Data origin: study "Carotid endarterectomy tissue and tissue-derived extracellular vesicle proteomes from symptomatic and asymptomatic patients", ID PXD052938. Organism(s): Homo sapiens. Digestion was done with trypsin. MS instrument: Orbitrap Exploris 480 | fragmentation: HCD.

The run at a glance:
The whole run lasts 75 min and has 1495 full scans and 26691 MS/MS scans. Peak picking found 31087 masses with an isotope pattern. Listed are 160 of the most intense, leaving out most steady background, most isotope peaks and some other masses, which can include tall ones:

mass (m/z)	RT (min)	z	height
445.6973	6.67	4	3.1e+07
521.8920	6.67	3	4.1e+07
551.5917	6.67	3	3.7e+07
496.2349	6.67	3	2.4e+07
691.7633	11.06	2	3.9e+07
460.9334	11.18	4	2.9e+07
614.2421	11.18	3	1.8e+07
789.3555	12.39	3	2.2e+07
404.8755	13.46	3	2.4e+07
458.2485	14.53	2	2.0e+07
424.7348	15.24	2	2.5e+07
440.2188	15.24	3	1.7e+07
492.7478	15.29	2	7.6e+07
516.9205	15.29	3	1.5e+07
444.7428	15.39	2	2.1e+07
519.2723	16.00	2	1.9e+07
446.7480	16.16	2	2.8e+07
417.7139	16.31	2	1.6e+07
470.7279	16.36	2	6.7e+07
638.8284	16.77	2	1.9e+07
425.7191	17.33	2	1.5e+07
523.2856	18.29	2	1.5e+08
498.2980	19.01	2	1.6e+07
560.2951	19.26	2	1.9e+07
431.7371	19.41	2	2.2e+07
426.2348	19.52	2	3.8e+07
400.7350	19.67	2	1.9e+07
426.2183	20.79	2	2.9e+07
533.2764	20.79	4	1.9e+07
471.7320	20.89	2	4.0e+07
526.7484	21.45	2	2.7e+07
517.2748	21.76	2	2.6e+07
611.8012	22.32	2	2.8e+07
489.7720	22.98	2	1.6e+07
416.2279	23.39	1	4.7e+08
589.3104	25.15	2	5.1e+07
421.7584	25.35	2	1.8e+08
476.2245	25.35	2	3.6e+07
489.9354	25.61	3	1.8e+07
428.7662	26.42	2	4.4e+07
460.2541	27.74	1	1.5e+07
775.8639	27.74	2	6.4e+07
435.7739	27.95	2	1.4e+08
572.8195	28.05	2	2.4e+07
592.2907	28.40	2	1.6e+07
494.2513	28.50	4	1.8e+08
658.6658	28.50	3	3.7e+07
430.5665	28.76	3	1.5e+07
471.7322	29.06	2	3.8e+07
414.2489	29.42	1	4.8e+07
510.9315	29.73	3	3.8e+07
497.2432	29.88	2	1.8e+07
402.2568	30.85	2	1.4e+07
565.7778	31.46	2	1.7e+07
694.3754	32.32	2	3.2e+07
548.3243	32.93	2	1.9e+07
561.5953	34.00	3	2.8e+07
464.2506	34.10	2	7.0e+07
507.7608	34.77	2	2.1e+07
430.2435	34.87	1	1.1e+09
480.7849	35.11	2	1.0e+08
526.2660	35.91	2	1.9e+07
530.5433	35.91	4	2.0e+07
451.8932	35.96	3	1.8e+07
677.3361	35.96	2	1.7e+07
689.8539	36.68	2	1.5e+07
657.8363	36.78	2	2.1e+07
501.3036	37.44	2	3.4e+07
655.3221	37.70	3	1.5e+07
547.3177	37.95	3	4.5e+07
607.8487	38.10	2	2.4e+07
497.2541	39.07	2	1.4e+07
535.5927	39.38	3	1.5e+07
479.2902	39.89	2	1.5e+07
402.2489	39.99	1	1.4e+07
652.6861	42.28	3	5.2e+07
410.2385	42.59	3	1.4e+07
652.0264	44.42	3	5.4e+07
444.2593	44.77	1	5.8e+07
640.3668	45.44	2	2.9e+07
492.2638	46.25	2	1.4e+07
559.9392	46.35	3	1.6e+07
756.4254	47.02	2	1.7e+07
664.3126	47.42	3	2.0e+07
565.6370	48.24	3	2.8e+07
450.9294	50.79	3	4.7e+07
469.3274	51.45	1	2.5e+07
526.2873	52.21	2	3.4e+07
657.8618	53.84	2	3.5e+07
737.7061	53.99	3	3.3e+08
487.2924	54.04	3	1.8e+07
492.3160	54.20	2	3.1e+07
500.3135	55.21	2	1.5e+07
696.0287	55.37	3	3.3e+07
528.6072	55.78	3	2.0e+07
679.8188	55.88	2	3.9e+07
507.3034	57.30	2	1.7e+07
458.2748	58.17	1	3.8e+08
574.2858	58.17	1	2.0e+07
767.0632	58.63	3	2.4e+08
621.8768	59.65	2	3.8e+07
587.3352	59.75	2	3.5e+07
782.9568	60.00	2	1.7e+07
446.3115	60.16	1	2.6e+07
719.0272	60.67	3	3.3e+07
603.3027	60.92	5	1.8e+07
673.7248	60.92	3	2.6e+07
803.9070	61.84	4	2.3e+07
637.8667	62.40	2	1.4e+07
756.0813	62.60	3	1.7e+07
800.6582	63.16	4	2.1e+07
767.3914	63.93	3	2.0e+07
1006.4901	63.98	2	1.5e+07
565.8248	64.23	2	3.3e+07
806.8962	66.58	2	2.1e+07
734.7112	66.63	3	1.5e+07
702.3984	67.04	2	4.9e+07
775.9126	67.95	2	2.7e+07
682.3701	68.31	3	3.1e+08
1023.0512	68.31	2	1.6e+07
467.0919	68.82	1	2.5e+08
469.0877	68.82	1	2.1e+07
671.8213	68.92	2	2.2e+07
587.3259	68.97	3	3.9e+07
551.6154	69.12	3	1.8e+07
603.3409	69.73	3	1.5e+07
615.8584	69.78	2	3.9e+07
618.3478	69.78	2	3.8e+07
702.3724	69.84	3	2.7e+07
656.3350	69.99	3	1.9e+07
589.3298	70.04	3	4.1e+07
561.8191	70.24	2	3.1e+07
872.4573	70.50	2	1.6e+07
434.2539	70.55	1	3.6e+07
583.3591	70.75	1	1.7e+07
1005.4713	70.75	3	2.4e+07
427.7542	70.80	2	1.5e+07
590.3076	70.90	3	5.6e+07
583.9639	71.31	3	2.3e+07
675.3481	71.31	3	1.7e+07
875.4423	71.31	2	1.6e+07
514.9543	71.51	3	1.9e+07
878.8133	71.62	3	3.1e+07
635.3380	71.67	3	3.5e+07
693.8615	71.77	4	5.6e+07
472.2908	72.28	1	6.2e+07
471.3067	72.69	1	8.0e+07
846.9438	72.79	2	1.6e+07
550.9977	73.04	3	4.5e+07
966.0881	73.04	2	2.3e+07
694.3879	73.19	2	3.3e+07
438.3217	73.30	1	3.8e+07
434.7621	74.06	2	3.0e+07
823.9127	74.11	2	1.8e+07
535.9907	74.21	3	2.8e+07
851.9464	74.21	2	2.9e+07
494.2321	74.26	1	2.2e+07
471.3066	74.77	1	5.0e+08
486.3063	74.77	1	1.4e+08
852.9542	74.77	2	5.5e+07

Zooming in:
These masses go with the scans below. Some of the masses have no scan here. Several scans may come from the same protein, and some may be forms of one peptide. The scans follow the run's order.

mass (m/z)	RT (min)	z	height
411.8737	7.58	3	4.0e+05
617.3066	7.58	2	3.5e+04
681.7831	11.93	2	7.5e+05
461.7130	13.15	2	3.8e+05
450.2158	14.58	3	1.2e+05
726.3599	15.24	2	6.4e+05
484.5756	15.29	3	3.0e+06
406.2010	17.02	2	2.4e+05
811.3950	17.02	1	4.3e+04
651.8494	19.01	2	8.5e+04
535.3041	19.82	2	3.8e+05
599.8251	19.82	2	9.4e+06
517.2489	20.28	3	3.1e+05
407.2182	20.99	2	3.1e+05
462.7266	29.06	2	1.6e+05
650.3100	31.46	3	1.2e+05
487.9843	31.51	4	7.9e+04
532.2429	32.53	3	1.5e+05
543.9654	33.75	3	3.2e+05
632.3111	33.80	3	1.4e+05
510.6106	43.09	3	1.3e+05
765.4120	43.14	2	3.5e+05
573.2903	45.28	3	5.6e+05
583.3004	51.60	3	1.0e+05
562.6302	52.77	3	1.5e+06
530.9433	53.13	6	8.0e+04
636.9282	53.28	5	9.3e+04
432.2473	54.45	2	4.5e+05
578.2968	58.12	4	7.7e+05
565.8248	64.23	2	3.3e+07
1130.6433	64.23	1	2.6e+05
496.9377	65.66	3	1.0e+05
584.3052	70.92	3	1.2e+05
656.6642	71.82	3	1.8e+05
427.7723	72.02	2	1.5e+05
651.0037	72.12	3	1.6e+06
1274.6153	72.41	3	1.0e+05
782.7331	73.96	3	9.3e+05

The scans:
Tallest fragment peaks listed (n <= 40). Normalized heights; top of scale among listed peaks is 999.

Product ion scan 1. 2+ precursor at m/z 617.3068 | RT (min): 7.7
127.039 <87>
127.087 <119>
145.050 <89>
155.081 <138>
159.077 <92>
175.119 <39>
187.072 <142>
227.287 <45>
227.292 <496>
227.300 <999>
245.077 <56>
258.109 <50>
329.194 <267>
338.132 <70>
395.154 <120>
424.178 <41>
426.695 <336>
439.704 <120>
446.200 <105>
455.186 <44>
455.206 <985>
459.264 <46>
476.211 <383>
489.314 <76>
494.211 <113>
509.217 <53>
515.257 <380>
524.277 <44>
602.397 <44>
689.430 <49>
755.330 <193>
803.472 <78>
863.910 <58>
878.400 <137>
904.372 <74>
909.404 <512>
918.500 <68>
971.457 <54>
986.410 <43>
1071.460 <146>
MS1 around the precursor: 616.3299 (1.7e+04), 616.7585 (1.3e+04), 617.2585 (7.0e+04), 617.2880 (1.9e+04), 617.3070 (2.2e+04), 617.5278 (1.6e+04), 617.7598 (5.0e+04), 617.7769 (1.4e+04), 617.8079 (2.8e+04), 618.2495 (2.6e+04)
Proposed peptide: GEEDNSLSVRK [0.90]
Assignments: a2 = 159.077, b2 = 187.072, y4 = 489.314, y9++ = 524.277, y5 = 602.397, y6 = 689.430, y7 = 803.472, y8 = 918.500

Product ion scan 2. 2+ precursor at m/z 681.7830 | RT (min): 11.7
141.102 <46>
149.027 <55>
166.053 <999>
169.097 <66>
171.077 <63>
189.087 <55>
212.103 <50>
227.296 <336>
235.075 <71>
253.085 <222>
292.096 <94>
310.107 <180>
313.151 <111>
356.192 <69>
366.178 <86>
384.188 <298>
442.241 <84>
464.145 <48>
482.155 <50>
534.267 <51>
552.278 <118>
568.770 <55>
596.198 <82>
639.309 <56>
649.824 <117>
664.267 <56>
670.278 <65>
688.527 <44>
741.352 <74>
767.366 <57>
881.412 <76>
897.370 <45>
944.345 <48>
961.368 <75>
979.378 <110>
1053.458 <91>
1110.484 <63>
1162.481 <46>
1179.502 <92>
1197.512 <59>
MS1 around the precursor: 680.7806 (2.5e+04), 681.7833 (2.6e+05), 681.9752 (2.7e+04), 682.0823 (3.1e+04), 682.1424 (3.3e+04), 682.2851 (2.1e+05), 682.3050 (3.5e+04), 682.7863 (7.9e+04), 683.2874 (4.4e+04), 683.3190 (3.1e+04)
Proposed peptide: APNTPASGANGDGSM[+15.9949] [0.99]
Assignments: a2 = 141.102, y1 = 166.053, b2 = 169.097, y2-CH4SO = 189.087, internal PN = 212.103, y2-H2O = 235.075, y2 = 253.085, y3-H2O = 292.096, y3 = 310.107, internal PNT = 313.151, a4 = 356.192, b4-H2O = 366.178, b4 = 384.188, y5-H2O = 464.145, y5 = 482.155, b6-H2O = 534.267, b6 = 552.278, y6 = 596.198, b7 = 639.309, b9 = 767.366, b10 = 881.412, y11-H2O = 961.368, y11 = 979.378, b12 = 1053.458, b13 = 1110.484, b14-H2O = 1179.502, b14 = 1197.512

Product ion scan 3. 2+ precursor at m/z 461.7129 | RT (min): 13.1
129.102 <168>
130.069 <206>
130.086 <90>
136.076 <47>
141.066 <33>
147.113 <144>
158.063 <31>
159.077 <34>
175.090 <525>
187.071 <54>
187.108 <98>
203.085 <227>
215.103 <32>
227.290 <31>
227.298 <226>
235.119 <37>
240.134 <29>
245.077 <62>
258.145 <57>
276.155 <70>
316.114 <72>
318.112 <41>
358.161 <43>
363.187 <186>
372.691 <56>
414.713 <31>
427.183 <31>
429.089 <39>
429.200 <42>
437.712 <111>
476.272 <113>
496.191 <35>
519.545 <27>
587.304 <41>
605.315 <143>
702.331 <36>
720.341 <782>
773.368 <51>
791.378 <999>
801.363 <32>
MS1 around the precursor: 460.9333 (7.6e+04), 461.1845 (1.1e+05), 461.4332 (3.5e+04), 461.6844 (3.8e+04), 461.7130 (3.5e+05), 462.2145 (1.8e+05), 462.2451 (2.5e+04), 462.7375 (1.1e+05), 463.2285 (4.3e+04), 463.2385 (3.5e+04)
Proposed peptide: MADELSEK [0.99]
Assignments: y1-H2O = 129.102, y1-NH3 = 130.086, y1 = 147.113, internal AD-CO = 159.077, a2 = 175.090, internal AD = 187.071, b2 = 203.085, internal DE = 245.077, y2-H2O = 258.145, y2 = 276.155, internal ADE = 316.114, b3 = 318.112, internal DEL = 358.161, y3 = 363.187, internal ADEL = 429.200, y4 = 476.272, y5-H2O = 587.304, y5 = 605.315, y6-H2O = 702.331, y6 = 720.341, y7-H2O = 773.368, y7 = 791.378

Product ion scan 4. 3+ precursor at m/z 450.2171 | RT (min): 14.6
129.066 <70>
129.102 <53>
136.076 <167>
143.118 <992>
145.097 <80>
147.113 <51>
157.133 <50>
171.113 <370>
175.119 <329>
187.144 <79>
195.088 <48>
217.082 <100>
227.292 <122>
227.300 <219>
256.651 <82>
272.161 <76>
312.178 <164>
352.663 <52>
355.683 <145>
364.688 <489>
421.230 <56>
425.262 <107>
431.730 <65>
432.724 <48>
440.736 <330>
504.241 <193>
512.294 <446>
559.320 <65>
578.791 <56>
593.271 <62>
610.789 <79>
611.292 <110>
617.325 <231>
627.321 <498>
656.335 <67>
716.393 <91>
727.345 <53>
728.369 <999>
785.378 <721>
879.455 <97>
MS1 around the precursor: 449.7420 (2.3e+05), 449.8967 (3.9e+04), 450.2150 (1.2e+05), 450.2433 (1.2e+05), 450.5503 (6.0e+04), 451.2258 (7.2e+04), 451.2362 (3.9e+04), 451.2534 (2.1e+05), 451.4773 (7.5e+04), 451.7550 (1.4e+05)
Proposed peptide: GAM[+15.9949]GHYVLAERE [0.90]
Assignments: b2 = 129.066, immonium Y = 136.076, y4 = 504.241, y10-CH4SO++ = 578.791, y10++ = 610.789, y10++ 13C = 611.292, y5 = 617.325, y6 = 716.393, y7 = 879.455
Likely interfering peptide: GLTDSIHR (2+), giving b2 = 171.113, y1 = 175.119, b3 = 272.161, y2 = 312.178, y3 = 425.262, y4 = 512.294, y5 = 627.321, y6 = 728.369

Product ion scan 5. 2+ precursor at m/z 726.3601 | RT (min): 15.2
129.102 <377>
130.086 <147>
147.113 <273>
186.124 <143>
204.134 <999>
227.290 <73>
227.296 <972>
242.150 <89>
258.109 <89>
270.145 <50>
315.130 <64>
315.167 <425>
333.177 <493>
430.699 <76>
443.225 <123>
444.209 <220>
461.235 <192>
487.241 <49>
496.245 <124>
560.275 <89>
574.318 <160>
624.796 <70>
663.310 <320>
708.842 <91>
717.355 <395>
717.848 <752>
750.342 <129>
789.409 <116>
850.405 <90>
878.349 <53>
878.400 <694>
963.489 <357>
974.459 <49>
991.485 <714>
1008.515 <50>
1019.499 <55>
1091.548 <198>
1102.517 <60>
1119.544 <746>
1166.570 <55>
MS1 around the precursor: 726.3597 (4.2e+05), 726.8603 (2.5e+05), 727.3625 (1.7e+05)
Proposed peptide: REFTESQLQEGK [0.99]
Assignments: y1-H2O = 129.102, y1-NH3 = 130.086, y1 = 147.113, y2-H2O = 186.124, y2 = 204.134, internal QL = 242.150, internal QE = 258.109, internal QEG = 315.130, y3-H2O = 315.167, y3 = 333.177, b7-H2O++ = 430.699, y4-H2O = 443.225, y4-NH3 = 444.209, y4 = 461.235, b8-H2O++ = 487.241, b8++ = 496.245, b9++ = 560.275, y5 = 574.318, b10++ = 624.796, b5 = 663.310, precursor-H2O++ = 717.355, precursor-NH3++ = 717.848, b6 = 750.342, y7 = 789.409, a7 = 850.405, b7 = 878.400, a8 = 963.489, b8-NH3 = 974.459, b8 = 991.485, y9 = 1019.499, a9 = 1091.548, b9-NH3 = 1102.517, b9 = 1119.544, y10 = 1166.570

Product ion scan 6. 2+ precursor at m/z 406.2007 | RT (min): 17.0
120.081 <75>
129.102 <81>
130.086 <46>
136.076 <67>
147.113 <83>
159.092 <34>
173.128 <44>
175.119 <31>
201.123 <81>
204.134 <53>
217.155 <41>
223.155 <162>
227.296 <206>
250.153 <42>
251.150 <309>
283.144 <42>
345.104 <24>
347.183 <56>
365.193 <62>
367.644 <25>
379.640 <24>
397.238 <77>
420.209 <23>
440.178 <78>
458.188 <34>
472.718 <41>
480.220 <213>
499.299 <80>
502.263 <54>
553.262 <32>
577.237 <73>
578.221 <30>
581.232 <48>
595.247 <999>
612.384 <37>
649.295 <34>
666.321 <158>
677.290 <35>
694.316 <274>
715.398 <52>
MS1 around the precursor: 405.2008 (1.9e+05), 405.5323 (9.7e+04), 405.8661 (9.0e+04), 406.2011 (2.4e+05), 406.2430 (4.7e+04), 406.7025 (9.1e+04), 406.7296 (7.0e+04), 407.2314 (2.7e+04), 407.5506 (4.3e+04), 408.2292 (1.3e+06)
Proposed peptide: HLNDDVV [0.98]
Assignments: y2 = 217.155, a2 = 223.155, b2 = 251.150, internal NDD = 345.104, b3-H2O = 347.183, b3 = 365.193, internal LNDD = 458.188, b4 = 480.220, b5-H2O = 577.237, b5-NH3 = 578.221, b5 = 595.247, a6 = 666.321, b6-NH3 = 677.290, b6 = 694.316

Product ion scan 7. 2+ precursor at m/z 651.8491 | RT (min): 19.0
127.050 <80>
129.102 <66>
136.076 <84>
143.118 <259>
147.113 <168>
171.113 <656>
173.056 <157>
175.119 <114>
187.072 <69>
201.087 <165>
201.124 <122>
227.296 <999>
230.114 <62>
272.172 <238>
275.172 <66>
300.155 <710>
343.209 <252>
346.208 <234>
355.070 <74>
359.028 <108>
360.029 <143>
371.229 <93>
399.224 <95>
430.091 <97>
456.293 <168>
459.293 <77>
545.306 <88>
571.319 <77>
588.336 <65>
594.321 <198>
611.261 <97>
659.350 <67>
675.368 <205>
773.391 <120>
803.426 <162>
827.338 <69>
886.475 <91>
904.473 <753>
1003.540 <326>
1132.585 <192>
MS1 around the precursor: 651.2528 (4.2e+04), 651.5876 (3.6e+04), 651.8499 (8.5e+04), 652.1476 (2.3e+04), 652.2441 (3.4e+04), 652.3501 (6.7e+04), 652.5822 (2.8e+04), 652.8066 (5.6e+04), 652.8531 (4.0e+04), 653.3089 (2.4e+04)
Proposed peptide: VAEVTQSEIAQK [0.99]
Assignments: y1-H2O = 129.102, a2 = 143.118, y1 = 147.113, b2 = 171.113, internal AE = 201.087, internal VT = 201.124, internal TQ = 230.114, y2 = 275.172, b3 = 300.155, y3 = 346.208, a4 = 371.229, b4 = 399.224, y4 = 459.293, y5 = 588.336, y6 = 675.368, y7 = 803.426, y8 = 904.473, y9 = 1003.540, y10 = 1132.585

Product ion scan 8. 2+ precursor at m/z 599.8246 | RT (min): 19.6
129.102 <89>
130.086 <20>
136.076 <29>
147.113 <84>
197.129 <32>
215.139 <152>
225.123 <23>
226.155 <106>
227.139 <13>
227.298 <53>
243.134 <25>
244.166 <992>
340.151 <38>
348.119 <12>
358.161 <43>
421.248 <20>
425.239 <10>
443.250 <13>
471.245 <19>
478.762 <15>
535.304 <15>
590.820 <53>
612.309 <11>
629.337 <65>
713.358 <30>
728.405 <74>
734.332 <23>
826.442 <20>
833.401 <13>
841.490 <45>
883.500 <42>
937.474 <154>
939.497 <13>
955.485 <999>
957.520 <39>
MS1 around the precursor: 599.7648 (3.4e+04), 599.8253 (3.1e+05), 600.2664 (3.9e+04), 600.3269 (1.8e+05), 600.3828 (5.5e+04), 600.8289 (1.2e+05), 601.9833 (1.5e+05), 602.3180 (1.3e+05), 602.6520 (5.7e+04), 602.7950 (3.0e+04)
Proposed peptide: EIDLVNRDPK [0.99]
Assignments: y1-H2O = 129.102, y1-NH3 = 130.086, y1 = 147.113, a2 = 215.139, b2-H2O = 225.123, y2-H2O = 226.155, y2-NH3 = 227.139, b2 = 243.134, y2 = 244.166, b3-H2O = 340.151, b3 = 358.161, y7++ = 421.248, a4 = 443.250, b4 = 471.245, y8++ = 478.762, y9++ = 535.304, precursor-H2O++ = 590.820, y5-NH3 = 612.309, y5 = 629.337, y6 = 728.405, y7 = 841.490, b8-H2O = 937.474, y8-NH3 = 939.497, b8 = 955.485

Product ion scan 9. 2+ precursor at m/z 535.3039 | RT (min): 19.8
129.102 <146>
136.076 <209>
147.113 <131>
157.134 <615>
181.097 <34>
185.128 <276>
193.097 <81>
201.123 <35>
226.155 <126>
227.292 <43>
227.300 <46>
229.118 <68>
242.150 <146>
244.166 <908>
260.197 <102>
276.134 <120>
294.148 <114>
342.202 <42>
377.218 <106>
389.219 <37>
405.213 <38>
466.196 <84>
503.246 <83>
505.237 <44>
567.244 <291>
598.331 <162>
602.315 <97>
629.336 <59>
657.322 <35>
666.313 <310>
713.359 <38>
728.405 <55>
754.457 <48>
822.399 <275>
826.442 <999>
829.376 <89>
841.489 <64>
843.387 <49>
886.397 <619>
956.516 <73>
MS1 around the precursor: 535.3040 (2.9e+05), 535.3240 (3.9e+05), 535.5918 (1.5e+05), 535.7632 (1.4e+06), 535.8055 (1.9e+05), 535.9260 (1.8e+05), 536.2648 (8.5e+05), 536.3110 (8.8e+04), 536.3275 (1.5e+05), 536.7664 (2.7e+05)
Compared with scan 8, this peptide measures about 129.04 Da lighter. The two peak together, so the shorter may have broken off the longer in the ion source. The peaks in common include scan 8's y1, y2, y5, y6 and y7. Moved by the same mass: scan 8's b3 to 229.118 (b2 here), b4 to 342.202 (b3 here), b8 to 826.442 (b7 here).
Proposed peptide: IDLVNRDPK [0.99]
Assignments: y1-H2O = 129.102, y1 = 147.113, a2 = 201.123, y2-H2O = 226.155, b2 = 229.118, y2 = 244.166, b3 = 342.202, b7-NH3++ = 405.213, y5 = 629.336, y6 = 728.405, b7 = 826.442, y7 = 841.489, y8 = 956.516

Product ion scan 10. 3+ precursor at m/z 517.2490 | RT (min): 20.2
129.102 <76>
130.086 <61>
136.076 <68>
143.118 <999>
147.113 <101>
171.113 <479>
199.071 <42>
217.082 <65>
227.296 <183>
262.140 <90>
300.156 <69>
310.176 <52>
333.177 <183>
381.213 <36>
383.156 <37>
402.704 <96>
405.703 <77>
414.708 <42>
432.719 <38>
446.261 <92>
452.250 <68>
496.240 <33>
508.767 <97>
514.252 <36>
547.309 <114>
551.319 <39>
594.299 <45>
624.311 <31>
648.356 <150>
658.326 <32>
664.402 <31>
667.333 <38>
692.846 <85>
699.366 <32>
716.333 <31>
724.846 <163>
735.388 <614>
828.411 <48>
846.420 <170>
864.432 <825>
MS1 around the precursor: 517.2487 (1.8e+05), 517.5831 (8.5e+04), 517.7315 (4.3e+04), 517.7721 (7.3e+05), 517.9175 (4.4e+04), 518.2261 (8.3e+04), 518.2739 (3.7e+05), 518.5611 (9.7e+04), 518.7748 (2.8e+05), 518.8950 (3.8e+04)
Proposed peptide: TN[+0.9840]EQM[+15.9949]HQLVAAYK [0.98]
Assignments: y1-H2O = 129.102, y1-NH3 = 130.086, immonium Y = 136.076, y1 = 147.113, b2-H2O = 199.071, b2 = 217.082, y2 = 310.176, y3 = 381.213, y4 = 452.250, y5 = 551.319, y10-NH3++ = 594.299, y11-H2O++ = 658.326, y6 = 664.402, y11++ = 667.333, y12-CH4SO++ = 692.846, y12-NH3++ = 716.333, y12++ = 724.846

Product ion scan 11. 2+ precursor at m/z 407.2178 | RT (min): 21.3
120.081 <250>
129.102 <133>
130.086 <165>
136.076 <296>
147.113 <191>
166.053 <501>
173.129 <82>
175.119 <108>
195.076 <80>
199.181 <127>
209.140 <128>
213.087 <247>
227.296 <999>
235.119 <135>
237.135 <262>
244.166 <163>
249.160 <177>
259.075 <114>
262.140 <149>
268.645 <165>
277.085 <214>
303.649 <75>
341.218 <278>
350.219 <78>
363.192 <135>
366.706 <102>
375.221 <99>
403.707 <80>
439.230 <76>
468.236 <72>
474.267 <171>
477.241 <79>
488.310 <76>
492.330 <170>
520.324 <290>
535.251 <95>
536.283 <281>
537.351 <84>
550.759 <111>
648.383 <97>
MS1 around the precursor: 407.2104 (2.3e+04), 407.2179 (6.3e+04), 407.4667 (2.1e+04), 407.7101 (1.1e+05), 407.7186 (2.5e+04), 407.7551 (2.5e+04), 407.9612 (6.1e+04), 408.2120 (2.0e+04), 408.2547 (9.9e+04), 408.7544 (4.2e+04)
Proposed peptide: HVIGLQM[+15.9949] [0.98]
Assignments: y1 = 166.053, a2 = 209.140, b2 = 237.135, y2-NH3 = 277.085, b3 = 350.219, precursor-CH4SO++ = 375.221, a5 = 492.330, b5 = 520.324, b6 = 648.383

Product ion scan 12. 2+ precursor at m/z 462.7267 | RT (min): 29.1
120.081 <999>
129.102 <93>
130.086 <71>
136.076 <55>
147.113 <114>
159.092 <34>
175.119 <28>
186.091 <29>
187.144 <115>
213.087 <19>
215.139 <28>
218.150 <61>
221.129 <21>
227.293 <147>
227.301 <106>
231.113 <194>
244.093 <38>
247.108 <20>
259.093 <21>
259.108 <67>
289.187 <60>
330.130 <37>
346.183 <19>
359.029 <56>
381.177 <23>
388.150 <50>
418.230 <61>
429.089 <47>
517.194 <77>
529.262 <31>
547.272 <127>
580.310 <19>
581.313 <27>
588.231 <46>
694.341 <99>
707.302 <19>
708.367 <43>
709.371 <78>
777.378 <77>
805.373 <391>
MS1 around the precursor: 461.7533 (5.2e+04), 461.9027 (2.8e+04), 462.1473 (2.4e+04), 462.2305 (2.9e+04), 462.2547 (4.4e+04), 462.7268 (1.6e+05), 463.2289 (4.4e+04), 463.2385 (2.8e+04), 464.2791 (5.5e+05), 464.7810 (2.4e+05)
Proposed peptide: FT[-18.0106]FEEAAK [0.90]
Assignments: immonium F = 120.081, y1-H2O = 129.102, y1-NH3 = 130.086, y1 = 147.113, y2 = 218.150, b2 = 231.113, internal EE = 259.093, y3 = 289.187, internal EEA = 330.130, y4 = 418.230, y5-H2O = 529.262, y5 = 547.272, y6 = 694.341, b6 = 707.302, y7 = 777.378

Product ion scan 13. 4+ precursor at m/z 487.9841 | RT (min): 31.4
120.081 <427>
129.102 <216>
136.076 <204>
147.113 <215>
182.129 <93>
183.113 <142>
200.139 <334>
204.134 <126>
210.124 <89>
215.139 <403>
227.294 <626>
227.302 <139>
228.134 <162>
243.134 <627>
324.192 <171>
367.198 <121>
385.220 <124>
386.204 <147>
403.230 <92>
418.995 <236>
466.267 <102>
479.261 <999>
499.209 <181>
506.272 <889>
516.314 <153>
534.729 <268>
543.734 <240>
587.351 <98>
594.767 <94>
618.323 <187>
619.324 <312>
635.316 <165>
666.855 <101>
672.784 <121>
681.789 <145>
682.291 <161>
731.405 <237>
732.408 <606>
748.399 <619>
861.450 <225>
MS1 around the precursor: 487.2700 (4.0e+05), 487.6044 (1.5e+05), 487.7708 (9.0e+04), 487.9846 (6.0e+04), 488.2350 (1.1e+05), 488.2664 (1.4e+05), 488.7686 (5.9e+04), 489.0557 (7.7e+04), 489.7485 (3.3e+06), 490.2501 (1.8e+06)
Proposed peptide: EDGGFRHSEAFEALQQK [0.90]
Assignments: immonium F = 120.081, y1-H2O = 129.102, y1 = 147.113, y3-H2O = 385.220, y3-NH3 = 386.204, y3 = 403.230, b9-H2O++ = 499.209, y4 = 516.314, b10-H2O++ = 534.729, b10++ = 543.734, y5 = 587.351, y11-H2O++ = 635.316, b12-H2O++ = 672.784, b12++ = 681.789, b12++ 13C = 682.291

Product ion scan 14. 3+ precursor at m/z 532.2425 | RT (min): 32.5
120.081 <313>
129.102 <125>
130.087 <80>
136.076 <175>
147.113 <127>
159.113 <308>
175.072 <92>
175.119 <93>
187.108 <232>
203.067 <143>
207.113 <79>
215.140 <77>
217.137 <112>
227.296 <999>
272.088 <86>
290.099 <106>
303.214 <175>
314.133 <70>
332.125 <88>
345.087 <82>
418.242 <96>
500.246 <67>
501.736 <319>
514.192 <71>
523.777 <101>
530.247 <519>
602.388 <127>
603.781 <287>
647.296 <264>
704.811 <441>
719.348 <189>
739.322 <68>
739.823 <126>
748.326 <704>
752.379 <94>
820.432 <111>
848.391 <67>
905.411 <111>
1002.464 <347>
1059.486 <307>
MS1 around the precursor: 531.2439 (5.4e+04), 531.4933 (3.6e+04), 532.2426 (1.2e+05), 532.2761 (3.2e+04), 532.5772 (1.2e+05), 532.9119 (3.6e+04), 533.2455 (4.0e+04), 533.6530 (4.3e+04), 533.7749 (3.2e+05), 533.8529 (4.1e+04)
Proposed peptide: VSDSFGPGEWDDRK [0.99]
Assignments: immonium F = 120.081, y1-H2O = 129.102, y1-NH3 = 130.087, y1 = 147.113, a2 = 159.113, internal SD-CO = 175.072, b2 = 187.108, internal SD = 203.067, internal SDS-H2O = 272.088, internal SDS = 290.099, y2 = 303.214, y3 = 418.242, y8++ = 501.736, y9++ = 530.247, y10++ = 603.781, y11++ = 647.296, y12++ = 704.811, y5 = 719.348, y13-H2O++ = 739.322, y13++ = 748.326, y6 = 848.391, y7 = 905.411, y8 = 1002.464, y9 = 1059.486

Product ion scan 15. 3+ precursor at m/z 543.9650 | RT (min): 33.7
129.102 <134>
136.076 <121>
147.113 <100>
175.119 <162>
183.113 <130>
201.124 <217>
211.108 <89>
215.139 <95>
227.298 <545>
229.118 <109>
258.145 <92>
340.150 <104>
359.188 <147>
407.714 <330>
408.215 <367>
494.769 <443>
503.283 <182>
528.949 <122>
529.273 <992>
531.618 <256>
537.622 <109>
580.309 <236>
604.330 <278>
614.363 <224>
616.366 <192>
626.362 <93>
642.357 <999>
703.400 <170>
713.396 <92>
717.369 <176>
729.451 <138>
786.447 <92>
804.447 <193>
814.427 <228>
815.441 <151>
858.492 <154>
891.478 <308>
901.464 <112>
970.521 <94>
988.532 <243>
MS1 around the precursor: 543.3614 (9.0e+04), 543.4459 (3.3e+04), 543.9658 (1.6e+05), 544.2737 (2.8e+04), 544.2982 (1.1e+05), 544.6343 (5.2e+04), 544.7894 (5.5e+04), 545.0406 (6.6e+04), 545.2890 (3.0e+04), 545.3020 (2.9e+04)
Proposed peptide: RSVGELPSTVESLQK [0.99]
Assignments: y1-H2O = 129.102, y1 = 147.113, internal TV-H2O = 183.113, internal TV = 201.124, internal VE-H2O = 211.108, internal VE = 229.118, y2-NH3 = 258.145, y9++ = 494.769, b5 = 529.273, y5 = 604.330, a6 = 614.363, b6 = 642.357, y6 = 703.400, y7 = 804.447, precursor++ = 815.441, y8 = 891.478, y9-H2O = 970.521, y9 = 988.532

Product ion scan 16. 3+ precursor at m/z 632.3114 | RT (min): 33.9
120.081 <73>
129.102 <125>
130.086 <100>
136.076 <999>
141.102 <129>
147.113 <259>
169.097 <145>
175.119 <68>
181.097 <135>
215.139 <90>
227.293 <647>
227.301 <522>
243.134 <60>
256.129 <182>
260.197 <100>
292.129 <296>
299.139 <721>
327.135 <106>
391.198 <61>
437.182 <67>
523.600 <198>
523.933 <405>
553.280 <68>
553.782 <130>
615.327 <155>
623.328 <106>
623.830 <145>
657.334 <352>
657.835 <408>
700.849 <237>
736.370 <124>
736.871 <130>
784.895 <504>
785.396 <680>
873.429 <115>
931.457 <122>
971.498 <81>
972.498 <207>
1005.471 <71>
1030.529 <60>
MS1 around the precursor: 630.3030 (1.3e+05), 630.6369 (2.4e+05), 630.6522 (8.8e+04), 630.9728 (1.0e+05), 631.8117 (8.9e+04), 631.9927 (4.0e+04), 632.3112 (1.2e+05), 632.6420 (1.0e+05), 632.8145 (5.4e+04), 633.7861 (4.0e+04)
Proposed peptide: YYPASPWVDNSRTPNK [0.90]
Assignments: y1-H2O = 129.102, y1-NH3 = 130.086, immonium Y = 136.076, y1 = 147.113, internal PAS = 256.129, a2 = 299.139, b2 = 327.135, y14+++ = 523.600, y11++ = 657.334, y11++ 13C = 657.835, y12++ = 700.849, y13++ = 736.370, y13++ 13C = 736.871, y14++ = 784.895, y14++ 13C = 785.396, y8 = 931.457, y9 = 1030.529

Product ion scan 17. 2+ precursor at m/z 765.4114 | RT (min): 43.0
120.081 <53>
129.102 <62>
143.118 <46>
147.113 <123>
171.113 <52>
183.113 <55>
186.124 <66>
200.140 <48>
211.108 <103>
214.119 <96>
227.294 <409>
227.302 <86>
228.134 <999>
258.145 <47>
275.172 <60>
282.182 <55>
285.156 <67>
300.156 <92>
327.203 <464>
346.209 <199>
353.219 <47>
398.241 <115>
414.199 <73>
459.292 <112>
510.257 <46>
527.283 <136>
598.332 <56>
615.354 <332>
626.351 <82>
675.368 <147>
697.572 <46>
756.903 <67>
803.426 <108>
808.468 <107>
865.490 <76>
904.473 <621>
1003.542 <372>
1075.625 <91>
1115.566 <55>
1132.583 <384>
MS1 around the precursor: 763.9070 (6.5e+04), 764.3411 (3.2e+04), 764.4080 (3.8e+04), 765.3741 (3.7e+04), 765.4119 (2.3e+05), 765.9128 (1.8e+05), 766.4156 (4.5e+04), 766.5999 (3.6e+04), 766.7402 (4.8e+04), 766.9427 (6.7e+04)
Compared with scan 7, this peptide measures about 227.12 Da heavier. Recurring here: that scan's y2, y3, y4, y6, y7, y8, y9 and y10. Moved by the same mass: that scan's b2 to 398.241 (b4 here), b3 to 527.283 (b5 here), b4 to 626.351 (b6 here).
Proposed peptide: LNVAEVTQSEIAQK [0.99]
Assignments: y1-H2O = 129.102, internal VA-CO = 143.118, y1 = 147.113, internal VA = 171.113, internal NV-CO = 186.124, a2 = 200.140, b2-NH3 = 211.108, internal NV = 214.119, b2 = 228.134, y2-NH3 = 258.145, y2 = 275.172, internal NVA = 285.156, internal VAE = 300.156, b3 = 327.203, y3 = 346.209, b4 = 398.241, internal NVAE = 414.199, y4 = 459.292, b5-NH3 = 510.257, b5 = 527.283, b6 = 626.351, y6 = 675.368, precursor-NH3++ = 756.903, y7 = 803.426, y8 = 904.473, y9 = 1003.542, y10-NH3 = 1115.566, y10 = 1132.583

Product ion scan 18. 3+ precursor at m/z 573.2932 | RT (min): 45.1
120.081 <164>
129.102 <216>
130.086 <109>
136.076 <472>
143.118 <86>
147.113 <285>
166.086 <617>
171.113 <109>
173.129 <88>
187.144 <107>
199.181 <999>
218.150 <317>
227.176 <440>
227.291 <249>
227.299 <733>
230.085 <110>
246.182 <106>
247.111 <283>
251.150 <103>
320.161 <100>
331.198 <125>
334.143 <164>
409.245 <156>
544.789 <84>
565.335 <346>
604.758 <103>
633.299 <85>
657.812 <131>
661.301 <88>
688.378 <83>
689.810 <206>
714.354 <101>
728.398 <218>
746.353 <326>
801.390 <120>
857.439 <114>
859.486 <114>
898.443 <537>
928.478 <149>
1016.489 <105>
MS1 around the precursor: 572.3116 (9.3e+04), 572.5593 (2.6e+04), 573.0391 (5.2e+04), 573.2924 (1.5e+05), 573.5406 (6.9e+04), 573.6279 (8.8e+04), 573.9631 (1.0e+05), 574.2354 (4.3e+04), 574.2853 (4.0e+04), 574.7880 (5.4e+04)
Proposed peptide: LILGLM[+31.9898]M[+15.9949]PPAHYDAK [0.90]
Assignments: y1-H2O = 129.102, y1-NH3 = 130.086, immonium Y = 136.076, internal LG-CO = 143.118, y1 = 147.113, internal LG = 171.113, a2 = 199.181, y2 = 218.150, b2 = 227.176, internal GLM[+31.9898] = 334.143, y10++ = 604.758, y5 = 633.299, y12-CH4SO++ = 657.812, y11++ = 661.301, y12++ = 689.810, y13-CH4SO++ = 714.354, y13++ = 746.353, y7 = 801.390, y8 = 898.443

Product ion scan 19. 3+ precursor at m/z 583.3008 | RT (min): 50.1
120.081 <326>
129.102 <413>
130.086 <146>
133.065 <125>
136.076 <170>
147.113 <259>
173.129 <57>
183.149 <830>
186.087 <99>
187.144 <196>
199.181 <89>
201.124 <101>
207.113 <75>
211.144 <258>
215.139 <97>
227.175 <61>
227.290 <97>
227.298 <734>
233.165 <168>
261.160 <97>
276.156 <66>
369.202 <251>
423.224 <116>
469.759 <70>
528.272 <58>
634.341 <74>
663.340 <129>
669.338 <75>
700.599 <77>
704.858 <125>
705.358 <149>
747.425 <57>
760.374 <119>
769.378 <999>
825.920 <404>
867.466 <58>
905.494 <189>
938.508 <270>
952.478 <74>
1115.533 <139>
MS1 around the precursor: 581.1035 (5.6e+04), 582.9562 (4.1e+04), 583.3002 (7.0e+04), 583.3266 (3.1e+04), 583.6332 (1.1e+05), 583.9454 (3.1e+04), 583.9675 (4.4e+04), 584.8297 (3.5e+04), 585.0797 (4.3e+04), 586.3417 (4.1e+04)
Proposed peptide: PIEASIRGELSGDFEK [0.90]
Assignments: immonium F = 120.081, y1-H2O = 129.102, y1-NH3 = 130.086, y1 = 147.113, internal SI-CO = 173.129, a2 = 183.149, internal SI = 201.124, b2 = 211.144, y2 = 276.156, y3 = 423.224, b13++ = 663.340, y12++ = 669.338, y13++ = 704.858, y13++ 13C = 705.358, y14-H2O++ = 760.374, y14++ = 769.378, y15++ = 825.920

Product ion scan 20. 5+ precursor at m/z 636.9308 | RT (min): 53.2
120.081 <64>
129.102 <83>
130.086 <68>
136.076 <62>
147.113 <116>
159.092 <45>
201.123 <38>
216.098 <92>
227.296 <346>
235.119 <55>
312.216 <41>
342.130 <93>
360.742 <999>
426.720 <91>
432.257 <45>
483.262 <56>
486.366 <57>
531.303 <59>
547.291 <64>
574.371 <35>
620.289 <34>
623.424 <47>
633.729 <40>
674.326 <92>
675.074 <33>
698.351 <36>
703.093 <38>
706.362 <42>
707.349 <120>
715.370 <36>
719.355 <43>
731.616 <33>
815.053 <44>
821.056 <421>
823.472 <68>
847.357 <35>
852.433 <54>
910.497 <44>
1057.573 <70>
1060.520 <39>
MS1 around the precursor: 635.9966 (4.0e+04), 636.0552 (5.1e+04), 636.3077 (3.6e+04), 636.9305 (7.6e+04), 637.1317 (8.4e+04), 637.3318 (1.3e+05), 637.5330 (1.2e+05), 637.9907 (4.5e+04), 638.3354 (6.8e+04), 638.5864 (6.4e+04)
Proposed peptide: ATGREVTHIQFTSWPDHGVPEDPHLLLK [0.90]
Assignments: immonium F = 120.081, y1-H2O = 129.102, y1-NH3 = 130.086, y1 = 147.113, immonium W = 159.092, internal VT = 201.123, internal PH = 235.119, y5++ = 312.216, internal PED = 342.130, y6++ = 360.742, b8++ = 426.720, b9++ = 483.262, y4 = 486.366, y9++ = 531.303, b10++ = 547.291, internal PHLLL = 574.371, y5 = 623.424, b18+++ = 674.326, b7-NH3 = 698.351, b19+++ = 707.349, b7 = 715.370, b22+++ = 821.056, b8 = 852.433, b19++ = 1060.520

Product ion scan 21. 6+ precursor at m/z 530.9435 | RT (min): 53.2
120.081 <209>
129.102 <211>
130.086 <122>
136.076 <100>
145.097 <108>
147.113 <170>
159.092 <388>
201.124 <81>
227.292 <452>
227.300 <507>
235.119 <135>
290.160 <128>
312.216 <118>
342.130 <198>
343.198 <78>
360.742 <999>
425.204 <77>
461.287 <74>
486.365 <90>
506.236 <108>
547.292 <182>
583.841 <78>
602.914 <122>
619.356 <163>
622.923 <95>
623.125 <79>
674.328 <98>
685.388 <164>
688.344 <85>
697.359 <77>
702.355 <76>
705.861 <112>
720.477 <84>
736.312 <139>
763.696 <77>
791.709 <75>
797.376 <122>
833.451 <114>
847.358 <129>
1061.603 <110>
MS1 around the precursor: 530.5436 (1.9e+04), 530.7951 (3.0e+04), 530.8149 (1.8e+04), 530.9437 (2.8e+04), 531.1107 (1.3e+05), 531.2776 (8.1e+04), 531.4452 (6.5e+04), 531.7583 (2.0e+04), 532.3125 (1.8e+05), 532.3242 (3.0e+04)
The same neutral mass as scan 20, in a different charge state and at about the same time. Recurring here: that scan's b10++, b18+++, y1, y4, y5++ and y6++.
Proposed peptide: ATGREVTHIQFTSWPDHGVPEDPHLLLK [0.90]
Assignments: immonium F = 120.081, y1-H2O = 129.102, y1-NH3 = 130.086, a2 = 145.097, y1 = 147.113, immonium W = 159.092, internal VT = 201.124, internal PH = 235.119, y5++ = 312.216, internal PED = 342.130, y6++ = 360.742, internal PHLL = 461.287, y4 = 486.365, internal PDHGV = 506.236, b10++ = 547.292, b18+++ = 674.328, b7-H2O = 697.359, b13-H2O++ = 705.861, y6 = 720.477, y9 = 1061.603

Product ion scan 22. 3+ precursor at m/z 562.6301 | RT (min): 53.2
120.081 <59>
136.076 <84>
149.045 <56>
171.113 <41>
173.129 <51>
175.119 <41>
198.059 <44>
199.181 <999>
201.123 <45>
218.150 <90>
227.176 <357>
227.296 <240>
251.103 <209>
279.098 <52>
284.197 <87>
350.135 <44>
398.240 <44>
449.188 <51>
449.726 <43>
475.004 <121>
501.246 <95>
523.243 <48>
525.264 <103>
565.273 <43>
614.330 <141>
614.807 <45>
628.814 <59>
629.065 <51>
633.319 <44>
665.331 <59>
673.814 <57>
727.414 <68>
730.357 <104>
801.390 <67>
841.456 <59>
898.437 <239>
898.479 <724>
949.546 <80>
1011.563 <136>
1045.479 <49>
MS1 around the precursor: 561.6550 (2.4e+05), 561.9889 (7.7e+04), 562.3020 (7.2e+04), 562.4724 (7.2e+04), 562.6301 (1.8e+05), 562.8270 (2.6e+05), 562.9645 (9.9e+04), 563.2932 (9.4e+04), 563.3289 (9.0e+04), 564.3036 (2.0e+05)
Against scan 18, this peptide measures about 31.99 Da lighter. Shared peaks include that scan's b2, y2, y7 and y8. Moved by the same mass, divided by the ion's charge: that scan's y12++ to 673.814, y13++ to 730.357.
Proposed peptide: LILGLMM[+15.9949]PPAHYDAK [0.90]
Assignments: immonium Y = 136.076, internal LG = 171.113, a2 = 199.181, y2-NH3 = 201.123, y2 = 218.150, b2 = 227.176, internal YD-CO = 251.103, internal YD = 279.098, internal ILG = 284.197, internal YDA = 350.135, internal GLMM[+15.9949] = 449.188, y8++ = 449.726, y9++ = 523.243, y12++ = 673.814, y13++ = 730.357, y7 = 801.390, y8 = 898.437, y9 = 1045.479

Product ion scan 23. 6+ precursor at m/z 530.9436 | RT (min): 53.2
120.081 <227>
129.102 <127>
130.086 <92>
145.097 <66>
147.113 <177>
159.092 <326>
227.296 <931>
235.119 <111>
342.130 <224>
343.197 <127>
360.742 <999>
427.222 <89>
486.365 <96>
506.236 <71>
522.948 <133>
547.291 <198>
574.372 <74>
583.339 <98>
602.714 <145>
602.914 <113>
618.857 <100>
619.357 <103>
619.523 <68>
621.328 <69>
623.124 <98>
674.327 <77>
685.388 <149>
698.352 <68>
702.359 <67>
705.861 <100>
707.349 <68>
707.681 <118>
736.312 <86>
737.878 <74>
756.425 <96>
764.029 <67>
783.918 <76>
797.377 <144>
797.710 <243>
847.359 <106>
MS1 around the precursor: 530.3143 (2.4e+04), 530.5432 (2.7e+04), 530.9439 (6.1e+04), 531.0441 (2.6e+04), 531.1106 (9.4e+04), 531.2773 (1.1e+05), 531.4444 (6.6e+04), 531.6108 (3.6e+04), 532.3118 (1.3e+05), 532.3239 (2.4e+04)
The same neutral mass as scan 20, in a different charge state and at about the same time. The peaks in common include that scan's b10++, b18+++, b19+++, y1, y4 and y6++.
Proposed peptide: ATGREVTHIQFTSWPDHGVPEDPHLLLK [0.90]
Assignments: immonium F = 120.081, y1-H2O = 129.102, y1-NH3 = 130.086, a2 = 145.097, y1 = 147.113, immonium W = 159.092, internal PH = 235.119, internal PED = 342.130, y6++ = 360.742, y4 = 486.365, internal PDHGV = 506.236, y14+++ = 522.948, b10++ = 547.291, internal PHLLL = 574.372, b18+++ = 674.327, b7-NH3 = 698.352, b13-H2O++ = 705.861, b19+++ = 707.349, b19+++ 13C = 707.681, y14++ = 783.918

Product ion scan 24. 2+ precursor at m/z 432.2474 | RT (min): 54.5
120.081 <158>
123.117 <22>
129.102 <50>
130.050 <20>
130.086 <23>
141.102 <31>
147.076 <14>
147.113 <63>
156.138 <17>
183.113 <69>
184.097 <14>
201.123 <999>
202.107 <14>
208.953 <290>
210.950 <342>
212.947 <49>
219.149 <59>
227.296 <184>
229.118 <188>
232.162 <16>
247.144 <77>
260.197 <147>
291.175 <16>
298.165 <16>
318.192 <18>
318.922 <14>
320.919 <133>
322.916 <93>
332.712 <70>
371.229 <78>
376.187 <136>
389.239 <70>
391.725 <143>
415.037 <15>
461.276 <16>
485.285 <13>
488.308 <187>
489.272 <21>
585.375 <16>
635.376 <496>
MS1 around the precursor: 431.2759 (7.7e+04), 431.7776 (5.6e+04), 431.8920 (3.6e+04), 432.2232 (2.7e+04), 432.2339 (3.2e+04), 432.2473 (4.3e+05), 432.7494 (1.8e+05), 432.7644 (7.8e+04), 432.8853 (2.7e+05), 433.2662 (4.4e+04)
Proposed peptide: DLFVELK [0.99]
Assignments: immonium F = 120.081, y1-H2O = 129.102, y1-NH3 = 130.086, y1 = 147.113, a2 = 201.123, internal FV-CO = 219.149, b2 = 229.118, internal FV = 247.144, y2 = 260.197, y5++ = 318.192, y3-H2O = 371.229, b3 = 376.187, y3 = 389.239, y4 = 488.308, internal LFVE = 489.272, y5 = 635.376

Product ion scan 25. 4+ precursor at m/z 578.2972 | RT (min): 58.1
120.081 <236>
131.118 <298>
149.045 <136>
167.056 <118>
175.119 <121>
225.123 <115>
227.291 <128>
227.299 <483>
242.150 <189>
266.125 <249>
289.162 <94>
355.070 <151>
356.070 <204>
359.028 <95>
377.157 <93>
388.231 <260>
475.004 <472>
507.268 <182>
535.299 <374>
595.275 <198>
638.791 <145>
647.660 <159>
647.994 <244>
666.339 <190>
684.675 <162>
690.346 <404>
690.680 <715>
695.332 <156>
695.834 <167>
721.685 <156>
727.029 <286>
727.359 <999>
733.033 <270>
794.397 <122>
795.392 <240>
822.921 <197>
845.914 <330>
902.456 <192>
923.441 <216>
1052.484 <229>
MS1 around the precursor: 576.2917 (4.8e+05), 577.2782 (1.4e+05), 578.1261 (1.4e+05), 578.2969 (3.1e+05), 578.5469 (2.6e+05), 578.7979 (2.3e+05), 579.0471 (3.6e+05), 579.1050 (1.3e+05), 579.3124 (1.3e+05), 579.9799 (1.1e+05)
Proposed peptide: LQGAHLTSILSHEEQMFVNR [0.99]
Assignments: immonium F = 120.081, y1 = 175.119, b2-NH3 = 225.123, b2 = 242.150, internal GAH = 266.125, y2 = 289.162, y3 = 388.231, b5 = 507.268, y4 = 535.299, y9++ = 595.275, y10++ = 638.791, y16+++ = 647.660, y16+++ 13C = 647.994, y5 = 666.339, y18+++ = 690.346, y18+++ 13C = 690.680, y11++ = 695.332, y11++ 13C = 695.834, y19+++ = 733.033, y6 = 794.397, y13++ = 795.392, b15++ = 822.921, y14++ = 845.914, y15++ = 902.456, y7 = 923.441, y8 = 1052.484

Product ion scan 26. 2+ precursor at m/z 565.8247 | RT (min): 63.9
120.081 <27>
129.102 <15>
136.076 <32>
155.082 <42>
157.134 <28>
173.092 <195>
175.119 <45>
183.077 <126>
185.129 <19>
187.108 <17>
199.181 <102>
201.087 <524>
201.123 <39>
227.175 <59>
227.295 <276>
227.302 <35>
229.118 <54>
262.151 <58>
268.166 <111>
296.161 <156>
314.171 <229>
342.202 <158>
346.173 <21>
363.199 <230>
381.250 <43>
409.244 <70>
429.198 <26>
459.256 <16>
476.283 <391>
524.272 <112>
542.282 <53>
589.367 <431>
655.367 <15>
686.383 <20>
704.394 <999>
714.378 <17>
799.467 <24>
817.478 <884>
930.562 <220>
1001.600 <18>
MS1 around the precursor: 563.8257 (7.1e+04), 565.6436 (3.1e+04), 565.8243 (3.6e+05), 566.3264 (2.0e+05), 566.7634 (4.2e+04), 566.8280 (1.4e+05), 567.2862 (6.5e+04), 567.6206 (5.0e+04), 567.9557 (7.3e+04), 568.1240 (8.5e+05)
Proposed peptide: EAILDIITSR [0.99]
Assignments: internal AI-CO = 157.134, a2 = 173.092, y1 = 175.119, b2-H2O = 183.077, internal AI = 185.129, internal IL-CO = 199.181, b2 = 201.087, internal LD-CO = 201.123, internal IL = 227.175, internal LD = 229.118, y2 = 262.151, b3-H2O = 296.161, b3 = 314.171, internal ILD = 342.202, y3-NH3 = 346.173, y3 = 363.199, y7++ = 409.244, y4-NH3 = 459.256, y4 = 476.283, b5-H2O = 524.272, b5 = 542.282, y5 = 589.367, b6 = 655.367, y6-H2O = 686.383, y6 = 704.394, y7-H2O = 799.467, y7 = 817.478, y8 = 930.562, y9 = 1001.600

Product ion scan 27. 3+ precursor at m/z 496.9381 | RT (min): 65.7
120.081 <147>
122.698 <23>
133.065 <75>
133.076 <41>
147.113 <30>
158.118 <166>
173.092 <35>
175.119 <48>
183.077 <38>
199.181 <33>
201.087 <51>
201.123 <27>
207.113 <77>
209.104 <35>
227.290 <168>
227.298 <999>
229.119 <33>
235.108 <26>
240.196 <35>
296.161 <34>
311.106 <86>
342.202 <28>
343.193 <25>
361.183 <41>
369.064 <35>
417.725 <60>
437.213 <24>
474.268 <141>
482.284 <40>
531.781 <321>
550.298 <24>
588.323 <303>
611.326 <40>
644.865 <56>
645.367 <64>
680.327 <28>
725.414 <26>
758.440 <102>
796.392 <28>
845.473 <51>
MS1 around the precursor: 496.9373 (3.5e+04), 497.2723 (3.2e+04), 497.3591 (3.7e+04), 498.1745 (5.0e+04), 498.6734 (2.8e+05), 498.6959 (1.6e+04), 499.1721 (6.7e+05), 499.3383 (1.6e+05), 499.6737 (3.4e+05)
Compared with scan 26, the neutral mass is about 358.16 Da heavier. Recurring here: that scan's b2 and y1. Moved by the same mass, divided by the ion's charge: scan 26's y7++ to 588.323 (y10++ here).
Proposed peptide: EAILDIITSRSN[+0.9840]R [0.90]
Assignments: a2 = 173.092, y1 = 175.119, b2-H2O = 183.077, b2 = 201.087, b3-H2O = 296.161, internal ILD = 342.202, y6++ = 361.183, y7++ = 417.725, y8++ = 474.268, y9++ = 531.781, y10++ = 588.323, y11++ = 644.865, y11++ 13C = 645.367

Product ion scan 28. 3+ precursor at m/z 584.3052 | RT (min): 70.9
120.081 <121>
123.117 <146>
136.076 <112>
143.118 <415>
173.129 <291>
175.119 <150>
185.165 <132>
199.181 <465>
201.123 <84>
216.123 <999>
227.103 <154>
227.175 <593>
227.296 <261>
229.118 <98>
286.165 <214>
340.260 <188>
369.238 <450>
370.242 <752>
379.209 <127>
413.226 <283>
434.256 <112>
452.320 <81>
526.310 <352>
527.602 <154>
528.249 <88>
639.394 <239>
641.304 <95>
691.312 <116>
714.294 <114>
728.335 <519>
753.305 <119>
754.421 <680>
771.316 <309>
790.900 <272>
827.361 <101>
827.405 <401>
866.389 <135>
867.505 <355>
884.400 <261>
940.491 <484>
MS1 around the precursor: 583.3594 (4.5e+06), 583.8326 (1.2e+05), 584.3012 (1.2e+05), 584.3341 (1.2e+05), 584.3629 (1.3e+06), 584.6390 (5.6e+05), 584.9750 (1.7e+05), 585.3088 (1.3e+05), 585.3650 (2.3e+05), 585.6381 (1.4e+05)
Proposed peptide: GLGTDEDT[-18.0106]IIDIITHR [0.25] / GLGT[-18.0106]DEDTIIDIITHR [0.25] / GLGTD[-18.0106]EDTIIDIITHR [0.15] / GLGTDED[-18.0106]TIIDIITHR [0.15] / none of these [0.20]
The doubt is over which residue is modified.
Assignments under the best match: a2 = 143.118, y1 = 175.119, y3 = 413.226, y7++ = 434.256, y4 = 526.310, y14+++ = 527.602, y5 = 639.394, b8-H2O = 753.305, y6 = 754.421, b8 = 771.316, y14++ = 790.900, b9-H2O = 866.389, y7 = 867.505, b9 = 884.400

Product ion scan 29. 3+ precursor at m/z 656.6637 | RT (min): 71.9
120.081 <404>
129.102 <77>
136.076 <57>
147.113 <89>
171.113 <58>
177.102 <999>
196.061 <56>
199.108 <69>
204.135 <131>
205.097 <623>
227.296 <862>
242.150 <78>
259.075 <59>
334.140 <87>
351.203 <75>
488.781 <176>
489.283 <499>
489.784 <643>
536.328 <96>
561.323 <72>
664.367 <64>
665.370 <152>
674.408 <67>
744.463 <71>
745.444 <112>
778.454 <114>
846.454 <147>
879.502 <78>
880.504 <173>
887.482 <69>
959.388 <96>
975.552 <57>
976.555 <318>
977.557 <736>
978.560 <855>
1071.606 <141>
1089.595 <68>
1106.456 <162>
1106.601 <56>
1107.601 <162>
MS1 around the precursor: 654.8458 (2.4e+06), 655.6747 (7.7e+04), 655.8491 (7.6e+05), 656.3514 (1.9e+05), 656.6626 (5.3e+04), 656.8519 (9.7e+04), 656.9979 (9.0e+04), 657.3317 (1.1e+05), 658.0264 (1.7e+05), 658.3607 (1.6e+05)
Proposed peptide: EM[+15.9949]SGDVRDAFVAIVQ[+0.9840]SVK [0.80] / none of these [0.20]
Assignments: immonium F = 120.081, y1-H2O = 129.102, y1 = 147.113, b2-H2O = 259.075, y5 = 561.323, y6 = 674.408, y7 = 745.444, y16++ = 846.454, b9-H2O = 959.388, b10-H2O = 1106.456

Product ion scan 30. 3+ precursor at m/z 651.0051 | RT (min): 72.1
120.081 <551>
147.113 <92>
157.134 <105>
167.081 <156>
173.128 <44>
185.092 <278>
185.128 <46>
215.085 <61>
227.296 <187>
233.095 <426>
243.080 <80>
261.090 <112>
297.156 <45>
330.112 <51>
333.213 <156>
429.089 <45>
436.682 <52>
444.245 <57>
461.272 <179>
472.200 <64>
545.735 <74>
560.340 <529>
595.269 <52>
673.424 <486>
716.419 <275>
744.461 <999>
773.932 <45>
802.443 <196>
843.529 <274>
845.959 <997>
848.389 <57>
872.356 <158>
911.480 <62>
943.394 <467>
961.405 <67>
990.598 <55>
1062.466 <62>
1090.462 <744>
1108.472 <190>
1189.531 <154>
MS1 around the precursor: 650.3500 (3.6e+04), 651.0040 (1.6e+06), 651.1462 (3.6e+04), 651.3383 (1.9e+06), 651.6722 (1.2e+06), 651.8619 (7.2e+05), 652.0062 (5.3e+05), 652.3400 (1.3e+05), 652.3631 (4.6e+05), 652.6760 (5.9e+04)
Proposed peptide: EMSGDVRDAFVAIVQSVK [0.99]
Assignments: immonium F = 120.081, y1 = 147.113, internal AI-CO = 157.134, internal AI = 185.128, a2 = 233.095, b2-H2O = 243.080, b2 = 261.090, b3-H2O = 330.112, y3 = 333.213, b8-H2O++ = 436.682, y4-NH3 = 444.245, y4 = 461.272, b9-H2O++ = 472.200, b10-H2O++ = 545.735, y5 = 560.340, b11-H2O++ = 595.269, y6 = 673.424, y13++ = 716.419, y7 = 744.461, y14++ = 773.932, y15++ = 802.443, y8 = 843.529, y16++ = 845.959, b8-H2O = 872.356, y17++ = 911.480, b9-H2O = 943.394, b9 = 961.405, y9 = 990.598, b10-H2O = 1090.462, b10 = 1108.472, b11-H2O = 1189.531

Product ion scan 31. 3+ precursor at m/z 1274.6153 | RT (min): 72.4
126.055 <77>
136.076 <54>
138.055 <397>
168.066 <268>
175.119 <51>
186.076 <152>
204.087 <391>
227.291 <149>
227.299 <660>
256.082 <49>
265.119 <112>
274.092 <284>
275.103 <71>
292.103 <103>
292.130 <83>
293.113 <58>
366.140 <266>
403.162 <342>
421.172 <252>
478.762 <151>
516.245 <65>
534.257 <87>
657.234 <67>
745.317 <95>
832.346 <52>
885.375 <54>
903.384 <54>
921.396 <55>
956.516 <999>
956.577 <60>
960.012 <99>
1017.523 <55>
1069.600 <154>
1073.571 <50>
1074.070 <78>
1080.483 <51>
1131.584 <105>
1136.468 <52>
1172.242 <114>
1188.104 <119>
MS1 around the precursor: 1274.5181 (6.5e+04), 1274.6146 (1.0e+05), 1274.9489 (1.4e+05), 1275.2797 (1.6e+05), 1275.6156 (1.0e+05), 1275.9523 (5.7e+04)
Proposed peptide: EYQLNDSASYYLNDLDRISQSNYIPTQQDVLR [0.90]
Assignments: immonium Y = 136.076, y1 = 175.119, a2 = 265.119, b2-H2O = 275.103, internal YQ = 292.130, b2 = 293.113, b3-H2O = 403.162, b3 = 421.172, y8++ = 478.762, b4-H2O = 516.245, b4 = 534.257, b6-H2O = 745.317, b7-H2O = 832.346, b8-H2O = 903.384, b8 = 921.396, y8 = 956.516, y9 = 1069.600, y18++ = 1073.571, y18++ 13C = 1074.070, y20++ = 1188.104

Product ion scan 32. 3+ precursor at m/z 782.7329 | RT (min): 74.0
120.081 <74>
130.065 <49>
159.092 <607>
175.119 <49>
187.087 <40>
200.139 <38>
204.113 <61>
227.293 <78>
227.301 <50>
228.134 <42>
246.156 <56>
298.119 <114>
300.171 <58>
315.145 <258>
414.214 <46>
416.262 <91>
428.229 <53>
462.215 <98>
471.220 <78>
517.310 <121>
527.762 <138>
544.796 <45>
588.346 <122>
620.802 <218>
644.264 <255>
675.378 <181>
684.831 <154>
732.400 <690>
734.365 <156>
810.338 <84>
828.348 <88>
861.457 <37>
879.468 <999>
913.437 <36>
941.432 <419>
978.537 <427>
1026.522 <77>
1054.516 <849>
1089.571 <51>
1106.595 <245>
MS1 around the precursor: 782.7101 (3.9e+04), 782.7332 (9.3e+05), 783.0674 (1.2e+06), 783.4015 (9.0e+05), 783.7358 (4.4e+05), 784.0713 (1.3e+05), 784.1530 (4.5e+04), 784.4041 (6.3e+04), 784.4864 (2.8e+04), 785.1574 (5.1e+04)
Proposed peptide: NREEDPSLLWQVFGSATGLAR [0.99]
Assignments: immonium F = 120.081, immonium W = 159.092, y1 = 175.119, internal QV-CO = 200.139, internal QV = 228.134, y2 = 246.156, internal LW = 300.171, internal WQ = 315.145, internal WQV = 414.214, y4 = 416.262, internal LWQ = 428.229, b8-H2O++ = 462.215, b8++ = 471.220, y5 = 517.310, b9++ = 527.762, y11-H2O++ = 544.796, y6 = 588.346, b10++ = 620.802, b5 = 644.264, y7 = 675.378, b11++ = 684.831, y8 = 732.400, b12++ = 734.365, b7-H2O = 810.338, b7 = 828.348, y9-H2O = 861.457, y9 = 879.468, a8 = 913.437, b8 = 941.432, y10 = 978.537, a9 = 1026.522, b9 = 1054.516, y11-NH3 = 1089.571, y11 = 1106.595

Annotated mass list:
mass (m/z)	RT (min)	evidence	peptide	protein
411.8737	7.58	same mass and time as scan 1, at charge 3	GEEDNSLSVRK	CD82
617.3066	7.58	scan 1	GEEDNSLSVRK	CD82
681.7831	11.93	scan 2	APNTPASGANGDGSM[+15.9949]	Protease 1 (P15636) of Achromobacter lyticus, a contaminant
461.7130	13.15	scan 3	MADELSEK	CAV1
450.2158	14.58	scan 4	GAM[+15.9949]GHYVLAERE	HFE
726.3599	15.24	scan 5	REFTESQLQEGK	TAGLN
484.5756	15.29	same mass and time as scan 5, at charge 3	REFTESQLQEGK	TAGLN
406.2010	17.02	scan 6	HLNDDVV	CAV1
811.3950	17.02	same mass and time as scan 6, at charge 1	HLNDDVV	CAV1
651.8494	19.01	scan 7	VAEVTQSEIAQK	PARVA
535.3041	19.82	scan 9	IDLVNRDPK	CAV1 (or a close relative)
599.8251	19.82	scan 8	EIDLVNRDPK	CAV1 (or a close relative)
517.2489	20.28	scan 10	TN[+0.9840]EQM[+15.9949]HQLVAAYK	ANXA6
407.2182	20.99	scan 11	HVIGLQM[+15.9949]	TAGLN
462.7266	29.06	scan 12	FT[-18.0106]FEEAAK	VCAN
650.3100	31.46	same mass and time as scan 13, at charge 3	EDGGFRHSEAFEALQQK	CKAP4
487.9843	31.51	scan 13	EDGGFRHSEAFEALQQK	CKAP4
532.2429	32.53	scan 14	VSDSFGPGEWDDRK	TMBIM1
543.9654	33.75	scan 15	RSVGELPSTVESLQK	CKAP4
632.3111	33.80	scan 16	YYPASPWVDNSRTPNK	CACNA2D1
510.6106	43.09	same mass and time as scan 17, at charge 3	LNVAEVTQSEIAQK	PARVA
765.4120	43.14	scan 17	LNVAEVTQSEIAQK	PARVA
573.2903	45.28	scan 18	LILGLM[+31.9898]M[+15.9949]PPAHYDAK	ANXA6
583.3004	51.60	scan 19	PIEASIRGELSGDFEK	ANXA6
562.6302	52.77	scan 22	LILGLMM[+15.9949]PPAHYDAK	ANXA6
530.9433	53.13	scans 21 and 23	ATGREVTHIQFTSWPDHGVPEDPHLLLK	PTPRC
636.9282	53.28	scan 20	ATGREVTHIQFTSWPDHGVPEDPHLLLK	PTPRC
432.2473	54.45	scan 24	DLFVELK	GPC4
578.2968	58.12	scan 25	LQGAHLTSILSHEEQMFVNR	VCAN
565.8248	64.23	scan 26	EAILDIITSR	ANXA6
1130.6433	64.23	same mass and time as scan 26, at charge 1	EAILDIITSR	ANXA6
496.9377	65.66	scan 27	EAILDIITSRSN[+0.9840]R	ANXA6
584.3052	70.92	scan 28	GLGTDEDT[-18.0106]IIDIITHR (only a guess)	ANXA6, if the peptide is right
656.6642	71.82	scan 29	EM[+15.9949]SGDVRDAFVAIVQ[+0.9840]SVK (uncertain)	ANXA6, if the peptide is right
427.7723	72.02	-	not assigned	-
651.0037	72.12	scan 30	EMSGDVRDAFVAIVQSVK	ANXA6
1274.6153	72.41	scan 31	EYQLNDSASYYLNDLDRISQSNYIPTQQDVLR	GNAI3
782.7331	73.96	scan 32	NREEDPSLLWQVFGSATGLAR	CACNA2D1

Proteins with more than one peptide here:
- Scans 3, 6, 8 and 9: 4 peptides of Caveolin-1 (CAV1, Q03135). These scans cover residues 32-39 and 48-64 of its 178 residues. 2 of the peptides could also come from a close relative.
- Scans 5 and 11: 2 peptides of Transgelin (TAGLN, Q01995). These scans cover residues 161-179 of its 201 residues.
- Scans 7 and 17: 2 peptides of Alpha-parvin (PARVA, Q9NVD7). These scans cover residues 141-154 of its 372 residues.
- Scans 10, 18, 19, 22, 26, 27 and 30: 6 peptides of Annexin A6 (ANXA6, P08133). These scans cover residues 41-53, 123-135, 225-240, 428-442 and 581-598 of its 673 residues. Scans 28 and 29 may belong here too.
- Scans 12 and 25: 2 peptides of Versican core protein (VCAN, P13611). These scans cover residues 261-268 and 3199-3218 of its 3396 residues.
- Scans 13 and 15: 2 peptides of Cytoskeleton-associated protein 4 (CKAP4, Q07065). These scans cover residues 389-405 and 491-505 of its 602 residues.
- Scans 16 and 32: 2 peptides of Voltage-dependent calcium channel subunit alpha-2/delta-1 (CACNA2D1, P54289). These scans cover residues 196-232 of its 1103 residues.